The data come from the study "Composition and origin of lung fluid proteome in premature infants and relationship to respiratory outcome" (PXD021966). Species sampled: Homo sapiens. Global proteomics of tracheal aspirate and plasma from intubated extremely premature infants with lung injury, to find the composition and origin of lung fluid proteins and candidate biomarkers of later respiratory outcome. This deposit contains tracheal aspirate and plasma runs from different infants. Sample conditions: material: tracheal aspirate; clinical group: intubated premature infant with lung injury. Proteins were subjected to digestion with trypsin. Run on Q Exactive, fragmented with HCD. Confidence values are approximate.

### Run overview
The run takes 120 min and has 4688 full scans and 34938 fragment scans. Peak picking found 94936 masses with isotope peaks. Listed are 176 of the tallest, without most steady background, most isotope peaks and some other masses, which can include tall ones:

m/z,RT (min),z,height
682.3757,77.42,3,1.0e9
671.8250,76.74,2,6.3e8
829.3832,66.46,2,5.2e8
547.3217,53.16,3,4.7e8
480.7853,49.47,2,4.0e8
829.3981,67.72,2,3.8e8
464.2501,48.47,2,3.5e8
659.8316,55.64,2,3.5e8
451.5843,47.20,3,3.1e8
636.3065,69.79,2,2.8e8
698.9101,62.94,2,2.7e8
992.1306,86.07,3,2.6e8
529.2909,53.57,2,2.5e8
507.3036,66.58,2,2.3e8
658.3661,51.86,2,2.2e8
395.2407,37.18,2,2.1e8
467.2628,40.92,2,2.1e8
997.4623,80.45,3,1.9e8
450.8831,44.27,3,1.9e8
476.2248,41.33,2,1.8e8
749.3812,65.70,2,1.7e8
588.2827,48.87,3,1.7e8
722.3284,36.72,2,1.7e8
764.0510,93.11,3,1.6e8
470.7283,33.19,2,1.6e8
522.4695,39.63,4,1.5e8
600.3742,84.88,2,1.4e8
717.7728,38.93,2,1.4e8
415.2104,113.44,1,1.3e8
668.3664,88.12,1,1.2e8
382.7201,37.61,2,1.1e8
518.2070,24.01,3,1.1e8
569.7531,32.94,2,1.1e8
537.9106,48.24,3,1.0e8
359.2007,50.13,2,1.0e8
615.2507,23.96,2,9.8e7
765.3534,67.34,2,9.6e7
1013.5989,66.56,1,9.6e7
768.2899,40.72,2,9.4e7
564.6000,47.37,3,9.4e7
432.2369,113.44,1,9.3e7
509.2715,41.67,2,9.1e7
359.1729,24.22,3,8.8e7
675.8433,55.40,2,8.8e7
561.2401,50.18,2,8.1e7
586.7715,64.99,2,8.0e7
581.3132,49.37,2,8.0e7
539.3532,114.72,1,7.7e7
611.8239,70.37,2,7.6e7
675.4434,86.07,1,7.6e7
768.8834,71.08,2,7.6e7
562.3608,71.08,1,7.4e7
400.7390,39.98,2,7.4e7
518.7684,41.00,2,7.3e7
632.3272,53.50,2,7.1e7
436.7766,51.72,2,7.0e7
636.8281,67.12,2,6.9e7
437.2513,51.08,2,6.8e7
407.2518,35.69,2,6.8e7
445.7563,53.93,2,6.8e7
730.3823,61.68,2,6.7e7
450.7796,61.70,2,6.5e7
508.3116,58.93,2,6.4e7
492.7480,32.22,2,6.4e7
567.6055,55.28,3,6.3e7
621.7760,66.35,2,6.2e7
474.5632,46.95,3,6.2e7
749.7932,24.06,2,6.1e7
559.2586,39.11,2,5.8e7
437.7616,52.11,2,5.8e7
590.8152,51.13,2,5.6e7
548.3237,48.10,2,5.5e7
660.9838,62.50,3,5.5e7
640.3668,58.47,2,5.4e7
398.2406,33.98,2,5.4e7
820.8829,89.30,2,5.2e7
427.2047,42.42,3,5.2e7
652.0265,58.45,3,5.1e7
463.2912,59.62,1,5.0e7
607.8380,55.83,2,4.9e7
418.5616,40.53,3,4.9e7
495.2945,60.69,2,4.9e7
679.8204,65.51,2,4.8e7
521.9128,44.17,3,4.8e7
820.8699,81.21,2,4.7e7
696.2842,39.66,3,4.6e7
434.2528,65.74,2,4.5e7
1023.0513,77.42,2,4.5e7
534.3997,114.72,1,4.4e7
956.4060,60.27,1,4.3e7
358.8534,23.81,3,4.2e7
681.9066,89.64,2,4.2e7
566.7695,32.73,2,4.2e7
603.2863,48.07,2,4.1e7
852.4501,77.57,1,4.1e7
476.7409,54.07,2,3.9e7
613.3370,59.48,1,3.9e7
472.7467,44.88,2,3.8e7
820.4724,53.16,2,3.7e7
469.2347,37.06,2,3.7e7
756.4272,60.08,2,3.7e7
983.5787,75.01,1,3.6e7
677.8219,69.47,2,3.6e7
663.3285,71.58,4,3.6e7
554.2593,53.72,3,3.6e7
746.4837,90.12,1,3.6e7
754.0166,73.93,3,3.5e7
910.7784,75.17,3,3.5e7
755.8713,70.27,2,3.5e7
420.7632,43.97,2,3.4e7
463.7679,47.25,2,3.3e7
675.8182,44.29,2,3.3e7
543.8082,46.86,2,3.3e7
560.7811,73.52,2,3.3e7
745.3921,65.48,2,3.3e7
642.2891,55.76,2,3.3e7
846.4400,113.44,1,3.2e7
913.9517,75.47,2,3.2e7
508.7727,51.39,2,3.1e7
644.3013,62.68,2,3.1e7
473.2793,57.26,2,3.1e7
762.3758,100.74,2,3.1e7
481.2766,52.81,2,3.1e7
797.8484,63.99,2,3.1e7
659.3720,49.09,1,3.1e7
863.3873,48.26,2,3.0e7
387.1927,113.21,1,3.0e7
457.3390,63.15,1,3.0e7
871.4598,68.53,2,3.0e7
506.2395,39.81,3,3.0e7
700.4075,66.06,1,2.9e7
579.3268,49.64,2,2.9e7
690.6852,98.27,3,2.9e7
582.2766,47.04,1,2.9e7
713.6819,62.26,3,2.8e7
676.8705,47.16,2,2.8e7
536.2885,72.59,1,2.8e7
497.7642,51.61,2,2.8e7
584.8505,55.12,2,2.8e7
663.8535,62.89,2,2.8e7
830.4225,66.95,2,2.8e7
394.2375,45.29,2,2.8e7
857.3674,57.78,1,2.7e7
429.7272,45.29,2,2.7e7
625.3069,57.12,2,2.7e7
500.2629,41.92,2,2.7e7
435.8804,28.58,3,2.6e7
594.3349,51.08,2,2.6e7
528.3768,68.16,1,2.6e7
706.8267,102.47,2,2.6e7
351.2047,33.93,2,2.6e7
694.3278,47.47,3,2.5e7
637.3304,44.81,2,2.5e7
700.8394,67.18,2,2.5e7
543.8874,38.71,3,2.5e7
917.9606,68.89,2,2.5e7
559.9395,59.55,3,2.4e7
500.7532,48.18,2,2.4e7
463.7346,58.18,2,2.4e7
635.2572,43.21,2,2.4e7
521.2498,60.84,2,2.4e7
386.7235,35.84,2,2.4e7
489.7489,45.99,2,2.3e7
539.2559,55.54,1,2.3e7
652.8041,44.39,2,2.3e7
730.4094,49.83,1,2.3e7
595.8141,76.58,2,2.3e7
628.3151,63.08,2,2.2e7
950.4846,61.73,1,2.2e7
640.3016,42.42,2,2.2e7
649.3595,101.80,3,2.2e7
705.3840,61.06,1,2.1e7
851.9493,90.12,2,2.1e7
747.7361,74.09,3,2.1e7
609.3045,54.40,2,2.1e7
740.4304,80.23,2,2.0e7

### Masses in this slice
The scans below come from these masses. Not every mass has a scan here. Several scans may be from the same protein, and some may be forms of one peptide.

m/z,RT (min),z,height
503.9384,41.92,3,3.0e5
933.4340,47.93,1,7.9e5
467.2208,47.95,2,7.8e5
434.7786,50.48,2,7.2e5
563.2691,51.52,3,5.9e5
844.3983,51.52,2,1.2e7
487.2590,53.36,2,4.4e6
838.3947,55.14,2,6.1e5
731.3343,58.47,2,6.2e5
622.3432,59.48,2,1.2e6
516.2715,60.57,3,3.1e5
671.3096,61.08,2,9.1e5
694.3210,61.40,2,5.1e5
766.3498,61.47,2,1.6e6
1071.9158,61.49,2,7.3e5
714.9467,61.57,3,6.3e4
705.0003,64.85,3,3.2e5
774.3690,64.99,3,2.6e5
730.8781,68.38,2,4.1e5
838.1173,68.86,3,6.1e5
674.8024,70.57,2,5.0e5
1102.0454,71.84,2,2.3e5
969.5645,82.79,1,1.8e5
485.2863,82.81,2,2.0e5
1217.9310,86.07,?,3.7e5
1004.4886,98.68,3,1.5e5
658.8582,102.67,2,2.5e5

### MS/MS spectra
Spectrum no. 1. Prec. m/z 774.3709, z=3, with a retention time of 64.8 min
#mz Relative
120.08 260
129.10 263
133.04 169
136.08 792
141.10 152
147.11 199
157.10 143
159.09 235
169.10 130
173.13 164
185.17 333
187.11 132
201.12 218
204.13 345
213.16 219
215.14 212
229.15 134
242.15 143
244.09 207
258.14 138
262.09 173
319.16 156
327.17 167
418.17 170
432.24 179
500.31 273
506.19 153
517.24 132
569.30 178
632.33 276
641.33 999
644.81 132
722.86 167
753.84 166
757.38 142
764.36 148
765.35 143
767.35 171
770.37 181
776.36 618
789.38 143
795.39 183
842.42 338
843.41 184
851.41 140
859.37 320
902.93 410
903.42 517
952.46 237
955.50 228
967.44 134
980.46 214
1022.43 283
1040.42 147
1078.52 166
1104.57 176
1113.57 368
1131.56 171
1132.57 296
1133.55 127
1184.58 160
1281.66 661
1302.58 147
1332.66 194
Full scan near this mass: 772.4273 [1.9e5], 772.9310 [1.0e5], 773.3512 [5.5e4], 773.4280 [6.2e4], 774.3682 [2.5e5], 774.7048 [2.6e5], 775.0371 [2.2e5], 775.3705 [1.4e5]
Top hit: VGTC(cam)VSEGSYPAGTLSWHLDGK
Match probability: 99%
Source protein: Advanced glycosylation end product-specific receptor (AGER, Q15109)
Interpreted peaks:
- y_12^2, 641.33
- imm(Y), 136.08
- y_12, 1281.66
- y_17^2 isotope, 903.42
- y_17^2, 902.93
- y_10, 1113.57
- y_2, 204.13
- y_7, 842.42
- b_9-H2O, 859.37
- b_10-H2O, 1022.43
- y_12-H2O^2, 632.33
- a_2, 129.10
- y_18^2, 952.46
- imm(W), 159.09
- y_8, 955.50
- internal-LS, 201.12
- internal-TL, 215.14
- y_1, 147.11
- y_4, 432.24
- y_5, 569.30
- internal-TC(cam), 262.09
- b_4, 418.17
- imm(C(cam)), 133.04
- internal-PAGT, 327.17
- y_13^2, 722.86
- internal-LS-CO, 173.13
- y_3, 319.16
- internal-PA-CO, 141.10
- b_2, 157.10
- y_14-H2O^2, 757.38
- b_3, 258.14
- y_2-NH3, 187.11
- b_5, 517.24
- internal-PA, 169.10

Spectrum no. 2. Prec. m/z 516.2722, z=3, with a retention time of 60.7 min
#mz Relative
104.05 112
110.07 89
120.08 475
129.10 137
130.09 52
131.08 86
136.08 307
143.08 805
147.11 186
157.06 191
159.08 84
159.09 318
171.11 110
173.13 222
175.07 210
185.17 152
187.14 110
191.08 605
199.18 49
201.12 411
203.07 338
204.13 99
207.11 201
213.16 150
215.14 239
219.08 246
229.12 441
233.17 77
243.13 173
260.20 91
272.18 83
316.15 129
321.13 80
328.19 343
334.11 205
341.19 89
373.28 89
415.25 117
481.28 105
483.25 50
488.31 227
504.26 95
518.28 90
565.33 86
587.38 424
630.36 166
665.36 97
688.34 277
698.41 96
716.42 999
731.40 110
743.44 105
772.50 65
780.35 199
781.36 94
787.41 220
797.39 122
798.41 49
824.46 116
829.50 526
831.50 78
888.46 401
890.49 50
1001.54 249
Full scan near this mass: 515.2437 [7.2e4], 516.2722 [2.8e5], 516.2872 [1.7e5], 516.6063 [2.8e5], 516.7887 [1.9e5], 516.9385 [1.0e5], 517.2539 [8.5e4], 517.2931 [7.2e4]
Top hit: SMDIVLTVTM(ox)VHGK
Match probability: 99%
Source protein: Mucin-5B (MUC5B, Q9HC84)
Interpreted peaks:
- a_2, 191.08
- y_8, 888.46
- internal-DIV, 328.19
- y_6, 688.34
- y_9, 1001.54
- b_2, 219.08
- y_7, 787.41
- b_3, 334.11
- y_1, 147.11
- y_1-H2O, 129.10
- internal-LTVT, 415.25
- y_8-CH4SO, 824.46
- imm(M), 104.05
- y_2, 204.13
- imm(H), 110.07
- y_3, 341.19
- y_1-NH3, 130.09

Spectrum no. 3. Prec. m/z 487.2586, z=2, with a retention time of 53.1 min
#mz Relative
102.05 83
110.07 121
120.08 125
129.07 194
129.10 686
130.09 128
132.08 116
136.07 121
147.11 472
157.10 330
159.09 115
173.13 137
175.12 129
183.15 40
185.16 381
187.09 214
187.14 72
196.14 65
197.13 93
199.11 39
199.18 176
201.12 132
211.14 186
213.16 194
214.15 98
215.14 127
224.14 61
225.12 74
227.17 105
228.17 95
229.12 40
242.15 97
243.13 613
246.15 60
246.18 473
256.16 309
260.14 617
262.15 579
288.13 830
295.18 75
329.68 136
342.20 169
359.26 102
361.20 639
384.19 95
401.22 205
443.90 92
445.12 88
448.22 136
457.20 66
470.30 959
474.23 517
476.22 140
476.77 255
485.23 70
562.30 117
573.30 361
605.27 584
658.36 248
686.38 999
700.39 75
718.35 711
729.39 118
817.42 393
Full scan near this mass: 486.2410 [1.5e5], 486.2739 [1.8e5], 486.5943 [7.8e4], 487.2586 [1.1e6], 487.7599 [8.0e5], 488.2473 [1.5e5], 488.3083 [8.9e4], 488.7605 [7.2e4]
Top hit: TWLVPDSR
Match probability: 99%
Source protein: Mucin-5B (MUC5B, Q9HC84)
Interpreted peaks:
- y_6, 686.38
- b_2, 288.13
- a_2, 260.14
- y_2, 262.15
- y_4, 474.23
- y_5, 573.30
- b_3, 401.22
- y_1, 175.12
- imm(W), 159.09
- y_4-NH3, 457.20

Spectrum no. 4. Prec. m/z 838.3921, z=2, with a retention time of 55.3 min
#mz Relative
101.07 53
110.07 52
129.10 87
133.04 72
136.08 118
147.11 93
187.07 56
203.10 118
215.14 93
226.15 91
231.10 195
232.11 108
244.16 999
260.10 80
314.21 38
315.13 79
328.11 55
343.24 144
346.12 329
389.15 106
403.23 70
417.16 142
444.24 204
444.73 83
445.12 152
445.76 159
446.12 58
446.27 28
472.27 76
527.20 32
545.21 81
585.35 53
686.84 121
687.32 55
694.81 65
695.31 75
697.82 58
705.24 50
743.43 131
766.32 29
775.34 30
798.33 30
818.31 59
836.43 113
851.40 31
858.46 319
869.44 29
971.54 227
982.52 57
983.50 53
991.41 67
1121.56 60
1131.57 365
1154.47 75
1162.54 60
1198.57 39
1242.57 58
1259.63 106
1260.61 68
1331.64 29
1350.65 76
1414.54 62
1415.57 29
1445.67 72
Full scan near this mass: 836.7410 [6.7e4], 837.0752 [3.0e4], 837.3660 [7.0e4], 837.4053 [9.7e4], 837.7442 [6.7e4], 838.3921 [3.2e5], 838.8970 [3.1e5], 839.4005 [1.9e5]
Top hit: TEDAQC(cam)IDGTIEVPK
Match probability: 99%
Source protein: Beta-2-glycoprotein 1 (APOH, P02749)
Interpreted peaks:
- y_2, 244.16
- y_10, 1131.57
- b_3, 346.12
- y_8, 858.46
- y_9, 971.54
- b_2, 231.10
- y_3, 343.24
- b_4, 417.16
- y_7, 743.43
- a_2, 203.10
- y_11, 1259.63
- internal-C(cam)ID, 389.15
- internal-TI, 215.14
- y_1, 147.11
- y_2-H2O, 226.15
- y_1-H2O, 129.10
- b_5, 545.21
- internal-DAQ, 315.13
- y_4, 472.27
- imm(C(cam)), 133.04
- y_13, 1445.67
- internal-DA, 187.07
- b_3-H2O, 328.11
- y_5, 585.35
- imm(Q), 101.07
- b_6, 705.24
- b_5-H2O, 527.20

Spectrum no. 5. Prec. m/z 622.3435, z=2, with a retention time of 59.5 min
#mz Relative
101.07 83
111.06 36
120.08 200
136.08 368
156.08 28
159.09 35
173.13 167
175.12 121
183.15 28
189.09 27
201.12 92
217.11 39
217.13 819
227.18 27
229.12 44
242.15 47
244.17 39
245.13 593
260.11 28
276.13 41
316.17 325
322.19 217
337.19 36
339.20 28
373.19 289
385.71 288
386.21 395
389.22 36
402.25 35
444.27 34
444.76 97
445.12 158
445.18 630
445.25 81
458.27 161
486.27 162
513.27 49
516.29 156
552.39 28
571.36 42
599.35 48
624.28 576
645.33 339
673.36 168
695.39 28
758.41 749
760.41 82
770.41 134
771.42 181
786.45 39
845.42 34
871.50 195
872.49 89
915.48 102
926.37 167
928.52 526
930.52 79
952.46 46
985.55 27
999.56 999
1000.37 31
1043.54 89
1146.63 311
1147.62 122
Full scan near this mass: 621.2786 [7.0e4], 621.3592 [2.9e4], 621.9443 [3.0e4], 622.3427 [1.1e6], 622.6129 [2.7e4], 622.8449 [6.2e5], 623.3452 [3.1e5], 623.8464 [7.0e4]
Top hit: PFAGILENGAVR
Match probability: 99%
Source protein: Beta-2-glycoprotein 1 (APOH, P02749)
Interpreted peaks:
- y_10, 999.56
- a_2, 217.13
- y_7, 758.41
- b_2, 245.13
- y_9, 928.52
- y_6, 645.33
- b_3, 316.17
- y_11, 1146.63
- b_4, 373.19
- imm(F), 120.08
- y_8, 871.50
- b_5, 486.27
- a_5, 458.27
- y_5, 516.29
- y_1, 175.12
- b_6, 599.35
- internal-AGI, 242.15
- a_6, 571.36
- internal-FAG, 276.13
- internal-FAGI, 389.22
- y_4, 402.25
- internal-IL, 227.18

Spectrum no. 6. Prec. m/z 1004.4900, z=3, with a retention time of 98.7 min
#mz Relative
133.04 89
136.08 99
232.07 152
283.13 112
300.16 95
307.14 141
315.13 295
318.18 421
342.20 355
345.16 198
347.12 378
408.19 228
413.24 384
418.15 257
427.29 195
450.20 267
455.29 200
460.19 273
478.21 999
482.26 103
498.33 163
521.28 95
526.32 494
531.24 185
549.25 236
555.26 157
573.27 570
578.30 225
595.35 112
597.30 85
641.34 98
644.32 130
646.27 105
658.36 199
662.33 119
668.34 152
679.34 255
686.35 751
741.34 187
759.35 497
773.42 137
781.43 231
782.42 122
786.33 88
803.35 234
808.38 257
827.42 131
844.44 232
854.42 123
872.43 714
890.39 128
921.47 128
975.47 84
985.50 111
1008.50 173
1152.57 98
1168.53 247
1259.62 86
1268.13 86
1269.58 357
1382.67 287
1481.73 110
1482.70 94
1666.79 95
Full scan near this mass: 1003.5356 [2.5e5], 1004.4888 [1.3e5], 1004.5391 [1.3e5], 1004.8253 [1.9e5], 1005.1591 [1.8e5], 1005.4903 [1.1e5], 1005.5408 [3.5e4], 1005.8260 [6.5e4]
Top hit: AENYPEVSIDQVGQVLTC(cam)SLETGLTC(cam)K
Match probability: 99%
Source protein: Mucin-5B (MUC5B, Q9HC84)
Interpreted peaks:
- y_11, 1269.58
- b_3, 315.13
- y_12, 1382.67
- y_7, 808.38
- y_6, 679.34
- y_10, 1168.53
- b_7, 803.35
- y_3, 408.19
- y_5, 578.30
- y_9, 1008.50
- y_2, 307.14
- b_8, 890.39
- y_8, 921.47
- y_13, 1481.73
- imm(Y), 136.08
- y_4, 521.28
- imm(C(cam)), 133.04
- b_7-NH3, 786.33

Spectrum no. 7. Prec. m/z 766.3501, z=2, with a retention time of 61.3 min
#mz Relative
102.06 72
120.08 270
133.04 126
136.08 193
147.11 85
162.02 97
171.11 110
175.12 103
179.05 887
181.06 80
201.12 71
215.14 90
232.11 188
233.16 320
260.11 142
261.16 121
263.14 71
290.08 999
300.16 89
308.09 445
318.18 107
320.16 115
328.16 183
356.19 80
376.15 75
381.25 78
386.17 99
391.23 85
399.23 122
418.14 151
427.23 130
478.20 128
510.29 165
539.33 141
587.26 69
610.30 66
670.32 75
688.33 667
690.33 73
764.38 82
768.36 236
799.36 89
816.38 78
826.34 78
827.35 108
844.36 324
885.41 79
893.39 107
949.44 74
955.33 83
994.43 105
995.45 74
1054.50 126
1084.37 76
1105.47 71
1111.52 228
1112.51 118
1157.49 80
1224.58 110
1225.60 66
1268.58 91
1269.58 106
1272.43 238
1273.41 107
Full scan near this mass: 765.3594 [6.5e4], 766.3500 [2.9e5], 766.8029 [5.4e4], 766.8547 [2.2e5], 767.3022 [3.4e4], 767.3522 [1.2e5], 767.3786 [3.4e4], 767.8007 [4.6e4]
Top hit: AAGGAVC(cam)EQPLGLEC(cam)
Match probability: 99%
Source protein: Mucin-5B (MUC5B, Q9HC84)
Interpreted peaks:
- y_2-H2O, 290.08
- y_1, 179.05
- y_6, 688.33
- y_2, 308.09
- b_9, 844.36
- b_12, 1111.52
- internal-VC(cam)-CO, 232.11
- b_5, 328.16
- internal-PLGLE, 510.29
- internal-C(cam)EQ, 418.14
- internal-VC(cam), 260.11
- b_6, 427.23
- y_4, 478.20
- imm(C(cam)), 133.04
- b_11, 1054.50
- a_6, 399.23
- internal-AV, 171.11
- b_9-NH3, 827.35
- internal-GLE, 300.16
- y_7-NH3, 799.36
- internal-PLGL, 381.25
- b_9-H2O, 826.34
- y_6-H2O, 670.32
- imm(E), 102.06
- y_9, 1105.47
- b_7, 587.26

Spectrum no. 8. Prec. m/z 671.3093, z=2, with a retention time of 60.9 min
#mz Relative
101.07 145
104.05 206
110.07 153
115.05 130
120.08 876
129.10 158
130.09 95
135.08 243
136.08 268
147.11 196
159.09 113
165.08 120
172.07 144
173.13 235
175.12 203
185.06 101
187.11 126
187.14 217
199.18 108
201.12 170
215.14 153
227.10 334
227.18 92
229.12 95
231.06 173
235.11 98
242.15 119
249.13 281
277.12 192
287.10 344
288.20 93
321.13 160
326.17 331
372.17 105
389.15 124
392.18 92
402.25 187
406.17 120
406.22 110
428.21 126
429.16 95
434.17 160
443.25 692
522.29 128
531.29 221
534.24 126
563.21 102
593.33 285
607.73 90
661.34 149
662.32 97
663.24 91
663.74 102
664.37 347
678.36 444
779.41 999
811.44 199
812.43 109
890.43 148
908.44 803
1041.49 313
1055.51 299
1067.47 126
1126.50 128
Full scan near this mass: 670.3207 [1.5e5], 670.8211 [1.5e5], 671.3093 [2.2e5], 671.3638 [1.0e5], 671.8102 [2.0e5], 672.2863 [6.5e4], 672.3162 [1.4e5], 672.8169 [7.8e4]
Top hit: GGGDFETFENLR
Match probability: 99%
Source protein: Mucin-5B (MUC5B, Q9HC84)
Interpreted peaks:
- y_6, 779.41
- imm(F), 120.08
- y_7, 908.44
- y_5, 678.36
- b_4, 287.10
- y_8, 1055.51
- y_4, 531.29
- y_1, 175.12
- y_3, 402.25
- b_5, 434.17
- y_7-H2O, 890.43
- b_3, 172.07
- b_2, 115.05
- a_5, 406.17
- b_6, 563.21
- y_2, 288.20

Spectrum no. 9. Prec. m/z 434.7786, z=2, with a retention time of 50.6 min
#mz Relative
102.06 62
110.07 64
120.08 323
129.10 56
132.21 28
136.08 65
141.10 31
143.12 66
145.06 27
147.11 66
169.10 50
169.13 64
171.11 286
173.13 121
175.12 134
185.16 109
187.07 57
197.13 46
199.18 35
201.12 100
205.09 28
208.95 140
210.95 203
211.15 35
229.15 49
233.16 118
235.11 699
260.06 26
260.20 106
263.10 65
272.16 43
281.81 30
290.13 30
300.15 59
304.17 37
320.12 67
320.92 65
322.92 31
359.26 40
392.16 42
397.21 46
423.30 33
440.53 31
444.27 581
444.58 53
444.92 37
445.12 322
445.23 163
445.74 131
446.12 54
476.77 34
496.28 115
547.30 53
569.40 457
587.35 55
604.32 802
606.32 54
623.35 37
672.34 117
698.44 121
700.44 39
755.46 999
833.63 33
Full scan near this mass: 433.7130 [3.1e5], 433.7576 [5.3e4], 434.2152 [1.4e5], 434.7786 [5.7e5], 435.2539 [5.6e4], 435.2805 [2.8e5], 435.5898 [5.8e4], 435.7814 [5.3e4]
Top hit: IGEPLVLK
Match probability: 99%
Source protein: Advanced glycosylation end product-specific receptor (AGER, Q15109)
Interpreted peaks:
- y_7, 755.46
- y_5, 569.40
- b_2, 171.11
- y_6, 698.44
- y_2, 260.20
- a_2, 143.12
- y_1, 147.11
- imm(E), 102.06
- b_3, 300.15
- y_1-H2O, 129.10
- b_4, 397.21
- a_3, 272.16
- y_3, 359.26
- internal-PLVL, 423.30

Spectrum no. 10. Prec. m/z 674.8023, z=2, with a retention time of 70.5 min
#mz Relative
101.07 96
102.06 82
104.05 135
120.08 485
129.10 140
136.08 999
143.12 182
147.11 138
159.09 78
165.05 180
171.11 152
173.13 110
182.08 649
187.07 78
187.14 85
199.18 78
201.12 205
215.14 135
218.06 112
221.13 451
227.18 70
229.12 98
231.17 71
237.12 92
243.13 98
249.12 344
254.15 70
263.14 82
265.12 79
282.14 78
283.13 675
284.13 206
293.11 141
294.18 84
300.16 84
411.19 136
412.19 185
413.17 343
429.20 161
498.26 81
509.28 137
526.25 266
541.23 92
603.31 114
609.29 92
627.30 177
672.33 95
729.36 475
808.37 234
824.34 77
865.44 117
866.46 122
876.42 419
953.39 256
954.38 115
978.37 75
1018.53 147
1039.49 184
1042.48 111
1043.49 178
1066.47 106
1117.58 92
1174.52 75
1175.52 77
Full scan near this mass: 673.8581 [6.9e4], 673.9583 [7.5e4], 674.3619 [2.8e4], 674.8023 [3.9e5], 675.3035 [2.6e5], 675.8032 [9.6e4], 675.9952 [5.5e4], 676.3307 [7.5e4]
Top hit: TFYEPGEEITY
Match probability: 99%
Source protein: Beta-2-glycoprotein 1 (APOH, P02749)
Interpreted peaks:
- imm(Y), 136.08
- y_2, 283.13
- y_1, 182.08
- imm(F), 120.08
- a_2, 221.13
- b_2, 249.12
- internal-EPGE, 413.17
- internal-PGEEI, 526.25
- b_8, 953.39
- y_7, 808.37
- internal-EPG, 284.13
- b_3, 412.19
- internal-PGEEIT, 627.30
- internal-GEEI, 429.20
- b_9, 1066.47
- b_4, 541.23
- imm(E), 102.06
- y_2-H2O, 265.12
- b_7, 824.34

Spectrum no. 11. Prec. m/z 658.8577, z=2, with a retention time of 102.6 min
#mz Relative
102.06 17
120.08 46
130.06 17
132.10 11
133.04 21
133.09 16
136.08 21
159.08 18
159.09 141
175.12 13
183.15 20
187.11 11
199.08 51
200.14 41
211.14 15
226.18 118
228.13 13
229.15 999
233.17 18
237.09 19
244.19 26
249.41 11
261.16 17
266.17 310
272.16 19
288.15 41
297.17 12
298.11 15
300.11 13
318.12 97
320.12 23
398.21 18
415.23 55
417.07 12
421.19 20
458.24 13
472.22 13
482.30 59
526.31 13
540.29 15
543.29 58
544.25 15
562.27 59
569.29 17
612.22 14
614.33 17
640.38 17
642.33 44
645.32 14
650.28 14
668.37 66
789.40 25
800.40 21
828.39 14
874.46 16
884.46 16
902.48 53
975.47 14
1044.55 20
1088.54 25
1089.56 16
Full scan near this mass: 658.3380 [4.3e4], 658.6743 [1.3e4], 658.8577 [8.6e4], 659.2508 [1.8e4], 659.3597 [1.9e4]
Top hit: FIC(cam)PLTGLWPI
Match probability: 99%
Source protein: Beta-2-glycoprotein 1 (APOH, P02749)
Interpreted peaks:
- y_2, 229.15
- imm(W), 159.09
- y_6-H2O, 668.37
- internal-PLTGL, 482.30
- y_3, 415.23
- b_8, 902.48
- imm(F), 120.08
- b_7, 789.40
- imm(C(cam)), 133.04
- b_3, 421.19
- internal-LTG, 272.16
- a_2, 233.17
- b_2, 261.16
- b_8-H2O, 884.46
- y_2-H2O, 211.14
- internal-TGLW, 458.24
- internal-C(cam)PLT, 472.22
- y_1, 132.10

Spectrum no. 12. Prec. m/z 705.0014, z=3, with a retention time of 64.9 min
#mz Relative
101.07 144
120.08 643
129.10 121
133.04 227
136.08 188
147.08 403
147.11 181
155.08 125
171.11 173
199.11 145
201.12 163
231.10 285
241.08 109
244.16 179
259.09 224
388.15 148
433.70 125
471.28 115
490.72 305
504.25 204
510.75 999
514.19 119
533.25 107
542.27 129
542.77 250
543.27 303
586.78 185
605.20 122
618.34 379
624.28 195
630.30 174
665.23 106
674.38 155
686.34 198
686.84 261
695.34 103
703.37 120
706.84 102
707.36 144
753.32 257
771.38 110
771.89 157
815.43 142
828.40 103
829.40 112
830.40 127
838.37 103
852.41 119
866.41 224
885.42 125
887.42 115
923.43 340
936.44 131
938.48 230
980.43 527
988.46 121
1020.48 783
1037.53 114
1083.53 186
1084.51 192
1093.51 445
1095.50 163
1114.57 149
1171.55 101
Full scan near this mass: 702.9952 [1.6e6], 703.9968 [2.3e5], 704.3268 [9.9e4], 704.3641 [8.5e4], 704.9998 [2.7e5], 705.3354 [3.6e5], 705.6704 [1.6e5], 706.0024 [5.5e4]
Top hit: NPSGHC(cam)LVDLPGLEGC(cam)YPK
Match probability: 90%
Source protein: Mucin-5B (MUC5B, Q9HC84)
Interpreted peaks:
- y_9^2, 510.75
- y_9, 1020.48
- b_9, 980.43
- b_10, 1093.51
- y_8, 923.43
- b_9^2, 490.72
- y_6, 753.32
- imm(C(cam)), 133.04
- y_7, 866.41
- y_5, 624.28
- imm(Y), 136.08
- b_11-H2O^2, 586.78
- y_1, 147.11
- y_2, 244.16
- y_1-H2O, 129.10

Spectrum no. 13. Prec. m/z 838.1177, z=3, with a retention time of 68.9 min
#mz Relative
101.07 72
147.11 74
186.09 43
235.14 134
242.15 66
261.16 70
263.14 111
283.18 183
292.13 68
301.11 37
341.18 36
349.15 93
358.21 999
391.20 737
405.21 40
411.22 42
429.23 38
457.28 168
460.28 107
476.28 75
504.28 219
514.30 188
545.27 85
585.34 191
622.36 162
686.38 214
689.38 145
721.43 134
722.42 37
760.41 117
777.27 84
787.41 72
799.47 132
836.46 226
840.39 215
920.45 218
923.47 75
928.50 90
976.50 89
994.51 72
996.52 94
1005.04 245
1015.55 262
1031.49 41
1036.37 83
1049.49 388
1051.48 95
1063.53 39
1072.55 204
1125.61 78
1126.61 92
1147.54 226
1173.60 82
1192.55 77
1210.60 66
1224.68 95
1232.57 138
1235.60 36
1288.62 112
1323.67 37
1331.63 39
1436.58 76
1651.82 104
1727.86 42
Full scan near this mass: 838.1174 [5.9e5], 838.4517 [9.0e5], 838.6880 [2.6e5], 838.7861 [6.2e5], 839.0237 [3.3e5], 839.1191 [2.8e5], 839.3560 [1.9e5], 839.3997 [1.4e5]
Top hit: VYQIPGKPEIVDSASELTAGVPNK
Match probability: 99%
Source protein: Advanced glycosylation end product-specific receptor (AGER, Q15109)
Interpreted peaks:
- y_3, 358.21
- b_3, 391.20
- y_10, 1015.55
- y_20^2, 1005.04
- b_4, 504.28
- y_7, 686.38
- y_6, 585.34
- y_5, 514.30
- internal-PGK, 283.18
- y_4, 457.28
- internal-PGKPEI, 622.36
- a_2, 235.14
- y_8, 799.47
- y_13, 1288.62
- b_2, 263.14
- b_11, 1224.68
- y_20-NH3^2, 996.52
- b_22^2, 1126.61
- y_9, 928.50
- y_12, 1173.60
- y_22^2, 1125.61
- a_4, 476.28
- y_1, 147.11
- imm(Q), 101.07
- y_2, 261.16
- internal-YQ, 292.13
- internal-QI, 242.15
- internal-YQI, 405.21
- y_3-NH3, 341.18

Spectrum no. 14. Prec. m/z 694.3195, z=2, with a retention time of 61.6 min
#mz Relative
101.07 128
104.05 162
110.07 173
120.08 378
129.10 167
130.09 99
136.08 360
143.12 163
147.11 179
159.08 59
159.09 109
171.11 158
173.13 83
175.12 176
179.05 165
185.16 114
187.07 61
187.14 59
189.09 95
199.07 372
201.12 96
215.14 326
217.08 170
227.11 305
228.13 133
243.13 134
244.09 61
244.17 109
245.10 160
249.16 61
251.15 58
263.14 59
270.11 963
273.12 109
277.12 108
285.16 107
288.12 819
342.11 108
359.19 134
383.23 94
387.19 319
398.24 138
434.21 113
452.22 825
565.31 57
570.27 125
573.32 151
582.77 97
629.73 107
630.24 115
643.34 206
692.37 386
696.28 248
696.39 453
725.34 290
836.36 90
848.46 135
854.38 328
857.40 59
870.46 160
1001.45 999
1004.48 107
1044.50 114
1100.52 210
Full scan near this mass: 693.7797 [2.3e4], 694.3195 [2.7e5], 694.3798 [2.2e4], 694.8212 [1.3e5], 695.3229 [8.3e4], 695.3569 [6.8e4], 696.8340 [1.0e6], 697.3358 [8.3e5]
Top hit: DTAVFEC(cam)LPQHA
Match probability: 99%
Source protein: Beta-2-glycoprotein 1 (APOH, P02749)
Interpreted peaks:
- y_8, 1001.45
- b_3-H2O, 270.11
- y_4, 452.22
- b_3, 288.12
- imm(F), 120.08
- b_2-H2O, 199.07
- y_7, 854.38
- b_4, 387.19
- y_2, 227.11
- y_6, 725.34
- y_9, 1100.52
- imm(H), 110.07
- b_2, 217.08
- internal-AV-CO, 143.12
- internal-AV, 171.11
- a_4, 359.19
- imm(Q), 101.07
- y_4-H2O, 434.21
- internal-FE, 277.12
- a_2, 189.09
- y_7-H2O, 836.36
- y_5, 565.31

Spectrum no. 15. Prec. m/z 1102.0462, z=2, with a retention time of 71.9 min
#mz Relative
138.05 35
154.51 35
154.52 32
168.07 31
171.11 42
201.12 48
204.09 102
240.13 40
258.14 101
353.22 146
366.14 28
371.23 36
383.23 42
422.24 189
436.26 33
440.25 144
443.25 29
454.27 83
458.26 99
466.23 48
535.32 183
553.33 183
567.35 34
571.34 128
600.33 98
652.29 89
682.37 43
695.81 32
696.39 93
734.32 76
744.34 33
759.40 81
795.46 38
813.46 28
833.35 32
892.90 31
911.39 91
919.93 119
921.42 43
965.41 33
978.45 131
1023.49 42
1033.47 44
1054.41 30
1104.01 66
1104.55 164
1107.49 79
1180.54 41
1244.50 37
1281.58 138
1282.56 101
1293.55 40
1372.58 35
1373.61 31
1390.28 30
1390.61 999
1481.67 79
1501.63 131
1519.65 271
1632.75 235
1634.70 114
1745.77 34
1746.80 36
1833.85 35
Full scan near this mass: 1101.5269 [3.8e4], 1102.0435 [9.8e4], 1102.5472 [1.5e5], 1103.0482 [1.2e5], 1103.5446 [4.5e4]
Top hit: AVSISIIEPGEEGPTAGEGFDK
Match probability: 99%
Source protein: a variant or close relative of Advanced glycosylation end product-specific receptor (AGER, Q15109)
Interpreted peaks:
- y_14, 1390.61
- y_15, 1519.65
- y_16, 1632.75
- b_6-H2O, 553.33
- b_4-H2O, 353.22
- b_5-H2O, 440.25
- y_10, 978.45
- y_15-H2O, 1501.63
- b_6, 571.34
- b_3, 258.14
- b_5, 458.26
- y_6, 652.29
- y_11, 1107.49
- y_4, 466.23
- internal-SI, 201.12
- y_9, 921.42
- b_2, 171.11
- b_3-H2O, 240.13
- y_13, 1293.55
- b_8-H2O, 795.46
- b_4, 371.23
- y_14-H2O, 1372.58
- y_14^2, 695.81
- internal-SIIE, 443.25
- b_8, 813.46

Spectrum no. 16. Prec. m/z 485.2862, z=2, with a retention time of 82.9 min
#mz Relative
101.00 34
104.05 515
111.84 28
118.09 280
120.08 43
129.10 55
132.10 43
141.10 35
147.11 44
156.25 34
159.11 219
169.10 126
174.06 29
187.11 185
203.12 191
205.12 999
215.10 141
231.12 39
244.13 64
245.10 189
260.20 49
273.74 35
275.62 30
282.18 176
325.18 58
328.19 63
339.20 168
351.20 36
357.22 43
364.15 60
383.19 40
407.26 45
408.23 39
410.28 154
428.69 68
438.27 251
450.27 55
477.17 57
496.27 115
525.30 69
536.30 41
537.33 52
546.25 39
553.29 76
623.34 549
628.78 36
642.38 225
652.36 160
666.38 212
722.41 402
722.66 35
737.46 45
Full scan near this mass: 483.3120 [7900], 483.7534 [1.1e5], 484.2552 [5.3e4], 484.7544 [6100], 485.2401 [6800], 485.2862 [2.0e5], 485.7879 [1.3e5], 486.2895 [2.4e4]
Top hit: VDIPALGVSV
Match probability: 99%
Source protein: Mucin-5B (MUC5B, Q9HC84)
Interpreted peaks:
- y_2, 205.12
- y_1, 118.09
- internal-PALGV, 438.27
- y_7, 642.38
- b_7, 666.38
- a_2, 187.11
- internal-IPA, 282.18
- internal-PALG, 339.20
- b_2, 215.10
- b_5, 496.27
- internal-PALGVS, 525.30
- internal-GVS, 244.13
- b_3, 328.19
- y_8-H2O, 737.46

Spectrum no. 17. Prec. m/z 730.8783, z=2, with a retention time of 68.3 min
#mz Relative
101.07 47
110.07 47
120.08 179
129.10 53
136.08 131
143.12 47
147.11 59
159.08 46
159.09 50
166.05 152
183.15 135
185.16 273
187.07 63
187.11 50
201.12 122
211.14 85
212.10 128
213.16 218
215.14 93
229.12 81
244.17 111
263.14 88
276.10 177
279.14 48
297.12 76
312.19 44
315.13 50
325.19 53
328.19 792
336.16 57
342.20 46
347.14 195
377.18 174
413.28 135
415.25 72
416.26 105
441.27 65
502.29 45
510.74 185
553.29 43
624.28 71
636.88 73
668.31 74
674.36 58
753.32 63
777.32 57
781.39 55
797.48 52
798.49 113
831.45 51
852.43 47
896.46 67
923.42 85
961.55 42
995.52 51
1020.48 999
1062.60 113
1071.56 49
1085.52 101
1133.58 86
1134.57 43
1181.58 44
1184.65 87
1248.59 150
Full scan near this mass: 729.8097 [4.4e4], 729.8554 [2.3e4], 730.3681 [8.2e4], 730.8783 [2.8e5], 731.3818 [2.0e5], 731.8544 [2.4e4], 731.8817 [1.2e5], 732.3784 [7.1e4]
Relative to scan 12, the neutral mass is about 652.24 Da lighter. Shared peaks include that scan's y_1, y_2, y_5, y_6, y_8, y_9 and y_9^2. Moved by the same mass: scan 12's b_9 to 328.19 (b_3 here), b_10 to 441.27 (b_4 here).
Top hit: LVDLPGLEGC(cam)YPK
Match probability: 99%
Source protein: Mucin-5B (MUC5B, Q9HC84)
Interpreted peaks:
- y_9, 1020.48
- b_3, 328.19
- a_2, 185.16
- b_2, 213.16
- y_9^2, 510.74
- y_11, 1248.59
- internal-LP-CO, 183.15
- a_4, 413.28
- imm(Y), 136.08
- internal-DL-CO, 201.12
- y_2, 244.17
- internal-LP, 211.14
- y_8, 923.42
- internal-DL, 229.12
- y_5, 624.28
- b_4, 441.27
- internal-EG, 187.07
- y_6, 753.32
- y_1, 147.11
- y_1-H2O, 129.10
- internal-EG-CO, 159.08

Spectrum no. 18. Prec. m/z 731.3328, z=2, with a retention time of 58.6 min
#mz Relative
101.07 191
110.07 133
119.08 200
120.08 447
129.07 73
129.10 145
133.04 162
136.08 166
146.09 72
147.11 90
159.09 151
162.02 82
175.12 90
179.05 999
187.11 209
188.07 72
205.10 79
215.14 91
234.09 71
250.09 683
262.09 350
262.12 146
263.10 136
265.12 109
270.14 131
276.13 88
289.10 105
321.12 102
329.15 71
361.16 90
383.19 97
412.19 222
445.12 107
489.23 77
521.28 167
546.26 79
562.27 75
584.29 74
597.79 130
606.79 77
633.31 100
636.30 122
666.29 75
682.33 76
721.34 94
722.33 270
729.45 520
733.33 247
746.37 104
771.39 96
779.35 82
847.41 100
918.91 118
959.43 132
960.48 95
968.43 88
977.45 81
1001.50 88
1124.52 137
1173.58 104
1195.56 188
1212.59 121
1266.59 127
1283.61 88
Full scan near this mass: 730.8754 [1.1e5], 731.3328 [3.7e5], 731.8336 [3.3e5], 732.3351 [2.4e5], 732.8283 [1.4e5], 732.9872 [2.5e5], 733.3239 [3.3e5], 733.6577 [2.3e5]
Top hit: QC(cam)SILHGPTFAAC(cam)
Match probability: 75%
Source protein: Mucin-5B (MUC5B, Q9HC84) (or a close relative), if the peptide is right
Interpreted peaks:
- y_1, 179.05
- y_2, 250.09
- imm(F), 120.08
- precursor-H2O^2, 722.33
- a_1, 101.07
- b_11-NH3, 1195.56
- imm(C(cam)), 133.04
- b_10-NH3, 1124.52
- imm(H), 110.07
- b_11-H2O^2, 597.79
- b_12-NH3, 1266.59
- b_11, 1212.59
- b_2, 289.10
- y_11, 1173.58
- y_3, 321.12
- b_12-H2O^2, 633.31
- b_6-H2O, 721.34
- internal-C(cam)SI, 361.16
- b_12, 1283.61
- b_7-NH3, 779.35
- b_9-NH3, 977.45
- b_11^2, 606.79
- b_9-NH3^2, 489.23
- y_6, 666.29
- b_10-H2O^2, 562.27
- b_5-H2O, 584.29

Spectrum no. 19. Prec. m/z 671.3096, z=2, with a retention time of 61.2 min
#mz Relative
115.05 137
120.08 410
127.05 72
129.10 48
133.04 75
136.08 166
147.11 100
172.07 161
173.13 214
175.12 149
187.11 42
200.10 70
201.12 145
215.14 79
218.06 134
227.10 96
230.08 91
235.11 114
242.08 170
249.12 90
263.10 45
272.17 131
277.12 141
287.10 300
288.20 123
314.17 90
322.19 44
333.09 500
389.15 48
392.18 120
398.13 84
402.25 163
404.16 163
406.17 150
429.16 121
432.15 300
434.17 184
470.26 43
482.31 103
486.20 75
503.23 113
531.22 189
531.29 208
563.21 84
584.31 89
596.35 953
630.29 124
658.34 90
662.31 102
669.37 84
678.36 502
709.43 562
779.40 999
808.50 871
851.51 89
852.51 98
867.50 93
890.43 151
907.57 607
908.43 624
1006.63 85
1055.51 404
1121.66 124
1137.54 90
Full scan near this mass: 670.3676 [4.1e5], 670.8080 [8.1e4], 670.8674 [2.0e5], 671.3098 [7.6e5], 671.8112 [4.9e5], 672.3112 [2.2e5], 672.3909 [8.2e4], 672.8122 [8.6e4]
The same precursor as scan 8 and at about the same time. The peaks in common include scan 8's b_6, y_1, y_2, y_3, y_4, y_5, y_6 and y_8.
Top hit: GGGDFETFENLR
Match probability: 99%
Source protein: Mucin-5B (MUC5B, Q9HC84)
Interpreted peaks:
- y_6, 779.40
- y_5, 678.36
- imm(F), 120.08
- y_8, 1055.51
- b_4, 287.10
- y_4, 531.29
- b_5, 434.17
- y_3, 402.25
- b_3, 172.07
- y_7-H2O, 890.43
- a_5, 406.17
- y_1, 175.12
- b_2, 115.05
- y_2, 288.20
- precursor-H2O^2, 662.31
- internal-GGD, 230.08
- b_6, 563.21

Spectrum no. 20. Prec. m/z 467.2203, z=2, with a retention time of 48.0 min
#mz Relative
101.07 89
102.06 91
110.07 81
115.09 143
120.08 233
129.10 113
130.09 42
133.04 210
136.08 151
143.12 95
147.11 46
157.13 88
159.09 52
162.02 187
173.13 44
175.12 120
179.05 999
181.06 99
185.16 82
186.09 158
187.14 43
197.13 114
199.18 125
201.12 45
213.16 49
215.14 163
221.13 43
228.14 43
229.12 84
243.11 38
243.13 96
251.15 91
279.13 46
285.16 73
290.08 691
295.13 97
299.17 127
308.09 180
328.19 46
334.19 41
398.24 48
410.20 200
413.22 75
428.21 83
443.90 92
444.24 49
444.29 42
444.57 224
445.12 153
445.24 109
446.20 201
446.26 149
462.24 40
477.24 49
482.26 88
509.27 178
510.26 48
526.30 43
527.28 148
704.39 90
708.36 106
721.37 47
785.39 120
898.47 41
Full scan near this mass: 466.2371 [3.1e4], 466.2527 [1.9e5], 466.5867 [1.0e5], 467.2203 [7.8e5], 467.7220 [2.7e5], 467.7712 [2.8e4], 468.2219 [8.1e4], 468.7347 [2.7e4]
Top hit: ELGQVVEC(cam)
Match probability: 99%
Source protein: Mucin-5B (MUC5B, Q9HC84)
Interpreted peaks:
- y_1, 179.05
- y_2-H2O, 290.08
- imm(C(cam)), 133.04
- b_4-H2O, 410.20
- y_2, 308.09
- b_5-H2O, 509.27
- a_2, 215.14
- b_5, 527.28
- internal-LGQ, 299.17
- b_2, 243.13
- a_1, 102.06
- imm(Q), 101.07
- b_4, 428.21
- internal-GQV, 285.16
- internal-LGQV, 398.24
- internal-VVE, 328.19

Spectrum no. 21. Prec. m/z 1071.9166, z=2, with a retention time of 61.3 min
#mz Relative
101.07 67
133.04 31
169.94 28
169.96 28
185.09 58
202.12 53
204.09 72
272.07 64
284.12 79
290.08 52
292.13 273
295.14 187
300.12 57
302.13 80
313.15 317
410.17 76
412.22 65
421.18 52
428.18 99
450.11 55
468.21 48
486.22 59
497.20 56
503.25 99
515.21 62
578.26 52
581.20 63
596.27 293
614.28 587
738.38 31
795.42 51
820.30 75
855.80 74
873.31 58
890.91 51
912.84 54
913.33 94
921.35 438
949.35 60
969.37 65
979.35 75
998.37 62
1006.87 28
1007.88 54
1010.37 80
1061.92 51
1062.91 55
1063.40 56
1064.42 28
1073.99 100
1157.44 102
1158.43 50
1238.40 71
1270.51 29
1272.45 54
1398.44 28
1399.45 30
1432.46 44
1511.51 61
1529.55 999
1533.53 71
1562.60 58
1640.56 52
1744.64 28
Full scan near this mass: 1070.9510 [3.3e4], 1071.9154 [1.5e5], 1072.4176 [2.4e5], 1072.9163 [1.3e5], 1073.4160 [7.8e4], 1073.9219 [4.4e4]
Top hit: VSDPSQPC(cam)DFHYEC(cam)EC(cam)I
Match probability: 99%
Source protein: Mucin-5B (MUC5B, Q9HC84)
Interpreted peaks:
- y_11, 1529.55
- b_6, 614.28
- y_14^2, 921.35
- internal-PSQ, 313.15
- b_6-H2O, 596.27
- y_2, 292.13
- internal-PSQ-H2O, 295.14
- y_8, 1157.44
- internal-DPSQ, 428.18
- b_3, 302.13
- y_7, 1010.37
- b_3-H2O, 284.12
- y_12-H2O^2, 820.30
- imm(Q), 101.07
- internal-EC(cam)-H2O, 272.07
- y_4, 581.20
- b_5, 486.22
- y_6, 873.31
- internal-PS, 185.09
- internal-SDP, 300.12
- precursor-NH3^2, 1063.40
- internal-C(cam)EC(cam), 450.11
- precursor-H2O^2, 1062.91
- y_9, 1272.45
- y_14-NH3^2, 912.84
- y_3, 421.18
- internal-EC(cam), 290.08
- b_5-H2O, 468.21
- imm(C(cam)), 133.04
- b_11, 1270.51
- y_13, 1744.64

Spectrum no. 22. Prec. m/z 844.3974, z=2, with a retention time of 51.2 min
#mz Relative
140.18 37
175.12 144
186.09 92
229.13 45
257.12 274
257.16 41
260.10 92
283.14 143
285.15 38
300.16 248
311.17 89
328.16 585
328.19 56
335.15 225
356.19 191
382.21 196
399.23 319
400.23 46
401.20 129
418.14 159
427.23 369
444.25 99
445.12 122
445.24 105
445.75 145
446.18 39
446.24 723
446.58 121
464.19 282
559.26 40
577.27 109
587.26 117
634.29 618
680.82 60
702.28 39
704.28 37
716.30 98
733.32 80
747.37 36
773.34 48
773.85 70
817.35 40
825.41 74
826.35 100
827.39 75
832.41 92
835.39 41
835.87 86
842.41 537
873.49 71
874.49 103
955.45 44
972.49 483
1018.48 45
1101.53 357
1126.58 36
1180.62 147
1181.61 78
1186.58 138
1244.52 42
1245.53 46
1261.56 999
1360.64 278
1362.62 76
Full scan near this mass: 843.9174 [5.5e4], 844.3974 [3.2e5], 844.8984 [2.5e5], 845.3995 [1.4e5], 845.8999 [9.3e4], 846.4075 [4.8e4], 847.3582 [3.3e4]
Compared with scan 7, this peptide measures about 156.09 Da heavier. The peaks in common include that scan's b_5, b_6 and b_7. Moved by the same mass: that scan's y_1 to 335.15 (y_2 here), y_2 to 464.19 (y_3 here), y_4 to 634.29 (y_5 here), y_9 to 1261.56 (y_10 here).
Top hit: AAGGAVC(cam)EQPLGLEC(cam)R
Match probability: 99%
Source protein: Mucin-5B (MUC5B, Q9HC84)
Interpreted peaks:
- y_10, 1261.56
- y_5, 634.29
- b_5, 328.16
- y_8, 972.49
- b_6, 427.23
- y_9, 1101.53
- a_6, 399.23
- y_3, 464.19
- y_11, 1360.64
- b_4, 257.12
- a_5, 300.16
- y_2, 335.15
- internal-C(cam)EQ, 418.14
- y_1, 175.12
- b_7, 587.26
- y_4, 577.27
- b_9-H2O, 826.35
- b_8, 716.30
- internal-VC(cam), 260.10
- internal-AGG, 186.09
- y_11^2, 680.82
- a_4, 229.13
- precursor-H2O^2, 835.39
- y_4-H2O, 559.26
- y_3-H2O, 446.18
- internal-GGAV, 285.15
- y_6, 747.37

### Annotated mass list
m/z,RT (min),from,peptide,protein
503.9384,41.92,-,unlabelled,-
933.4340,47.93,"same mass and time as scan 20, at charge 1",ELGQVVEC(cam),MUC5B
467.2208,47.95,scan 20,ELGQVVEC(cam),MUC5B
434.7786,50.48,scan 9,IGEPLVLK,AGER
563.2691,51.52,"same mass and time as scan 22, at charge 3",AAGGAVC(cam)EQPLGLEC(cam)R,MUC5B
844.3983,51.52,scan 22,AAGGAVC(cam)EQPLGLEC(cam)R,MUC5B
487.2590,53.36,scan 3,TWLVPDSR,MUC5B
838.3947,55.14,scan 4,TEDAQC(cam)IDGTIEVPK,APOH
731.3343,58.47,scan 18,QC(cam)SILHGPTFAAC(cam) (uncertain),"MUC5B (or a close relative), if the peptide is right"
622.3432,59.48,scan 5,PFAGILENGAVR,APOH
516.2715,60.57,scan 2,SMDIVLTVTM(ox)VHGK,MUC5B
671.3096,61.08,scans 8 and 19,GGGDFETFENLR,MUC5B
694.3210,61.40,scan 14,DTAVFEC(cam)LPQHA,APOH
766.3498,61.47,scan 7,AAGGAVC(cam)EQPLGLEC(cam),MUC5B
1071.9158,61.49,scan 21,VSDPSQPC(cam)DFHYEC(cam)EC(cam)I,MUC5B
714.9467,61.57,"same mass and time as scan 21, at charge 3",VSDPSQPC(cam)DFHYEC(cam)EC(cam)I,MUC5B
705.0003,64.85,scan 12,NPSGHC(cam)LVDLPGLEGC(cam)YPK,MUC5B
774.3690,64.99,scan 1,VGTC(cam)VSEGSYPAGTLSWHLDGK,AGER
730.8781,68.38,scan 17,LVDLPGLEGC(cam)YPK,MUC5B
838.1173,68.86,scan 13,VYQIPGKPEIVDSASELTAGVPNK,AGER
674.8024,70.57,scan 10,TFYEPGEEITY,APOH
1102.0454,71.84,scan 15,AVSISIIEPGEEGPTAGEGFDK,a variant or close relative of AGER
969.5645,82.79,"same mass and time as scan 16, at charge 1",VDIPALGVSV,MUC5B
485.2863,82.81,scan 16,VDIPALGVSV,MUC5B
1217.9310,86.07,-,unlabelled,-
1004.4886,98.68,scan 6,AENYPEVSIDQVGQVLTC(cam)SLETGLTC(cam)K,MUC5B
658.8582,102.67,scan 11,FIC(cam)PLTGLWPI,APOH

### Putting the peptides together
- Scans 1, 9, 13 and 15: 4 peptides of Advanced glycosylation end product-specific receptor (AGER, Q15109) or of its close relatives.
- Scans 2, 3, 6, 7, 8, 12, 16, 17, 19, 20, 21 and 22: 11 peptides of Mucin-5B (MUC5B, Q9HC84). These scans cover residues 1181-1199, 1354-1365, 1832-1858, 2346-2361, 2372-2379, 5058-5074, 5142-5155, 5188-5197 and 5249-5256 of its 5762 residues. Scan 18 may belong here too.
- Scans 4, 5, 10, 11 and 14: 5 peptides of Beta-2-glycoprotein 1 (APOH, P02749). These scans cover residues 39-49, 64-74, 85-96, 168-179 and 310-324 of its 345 residues.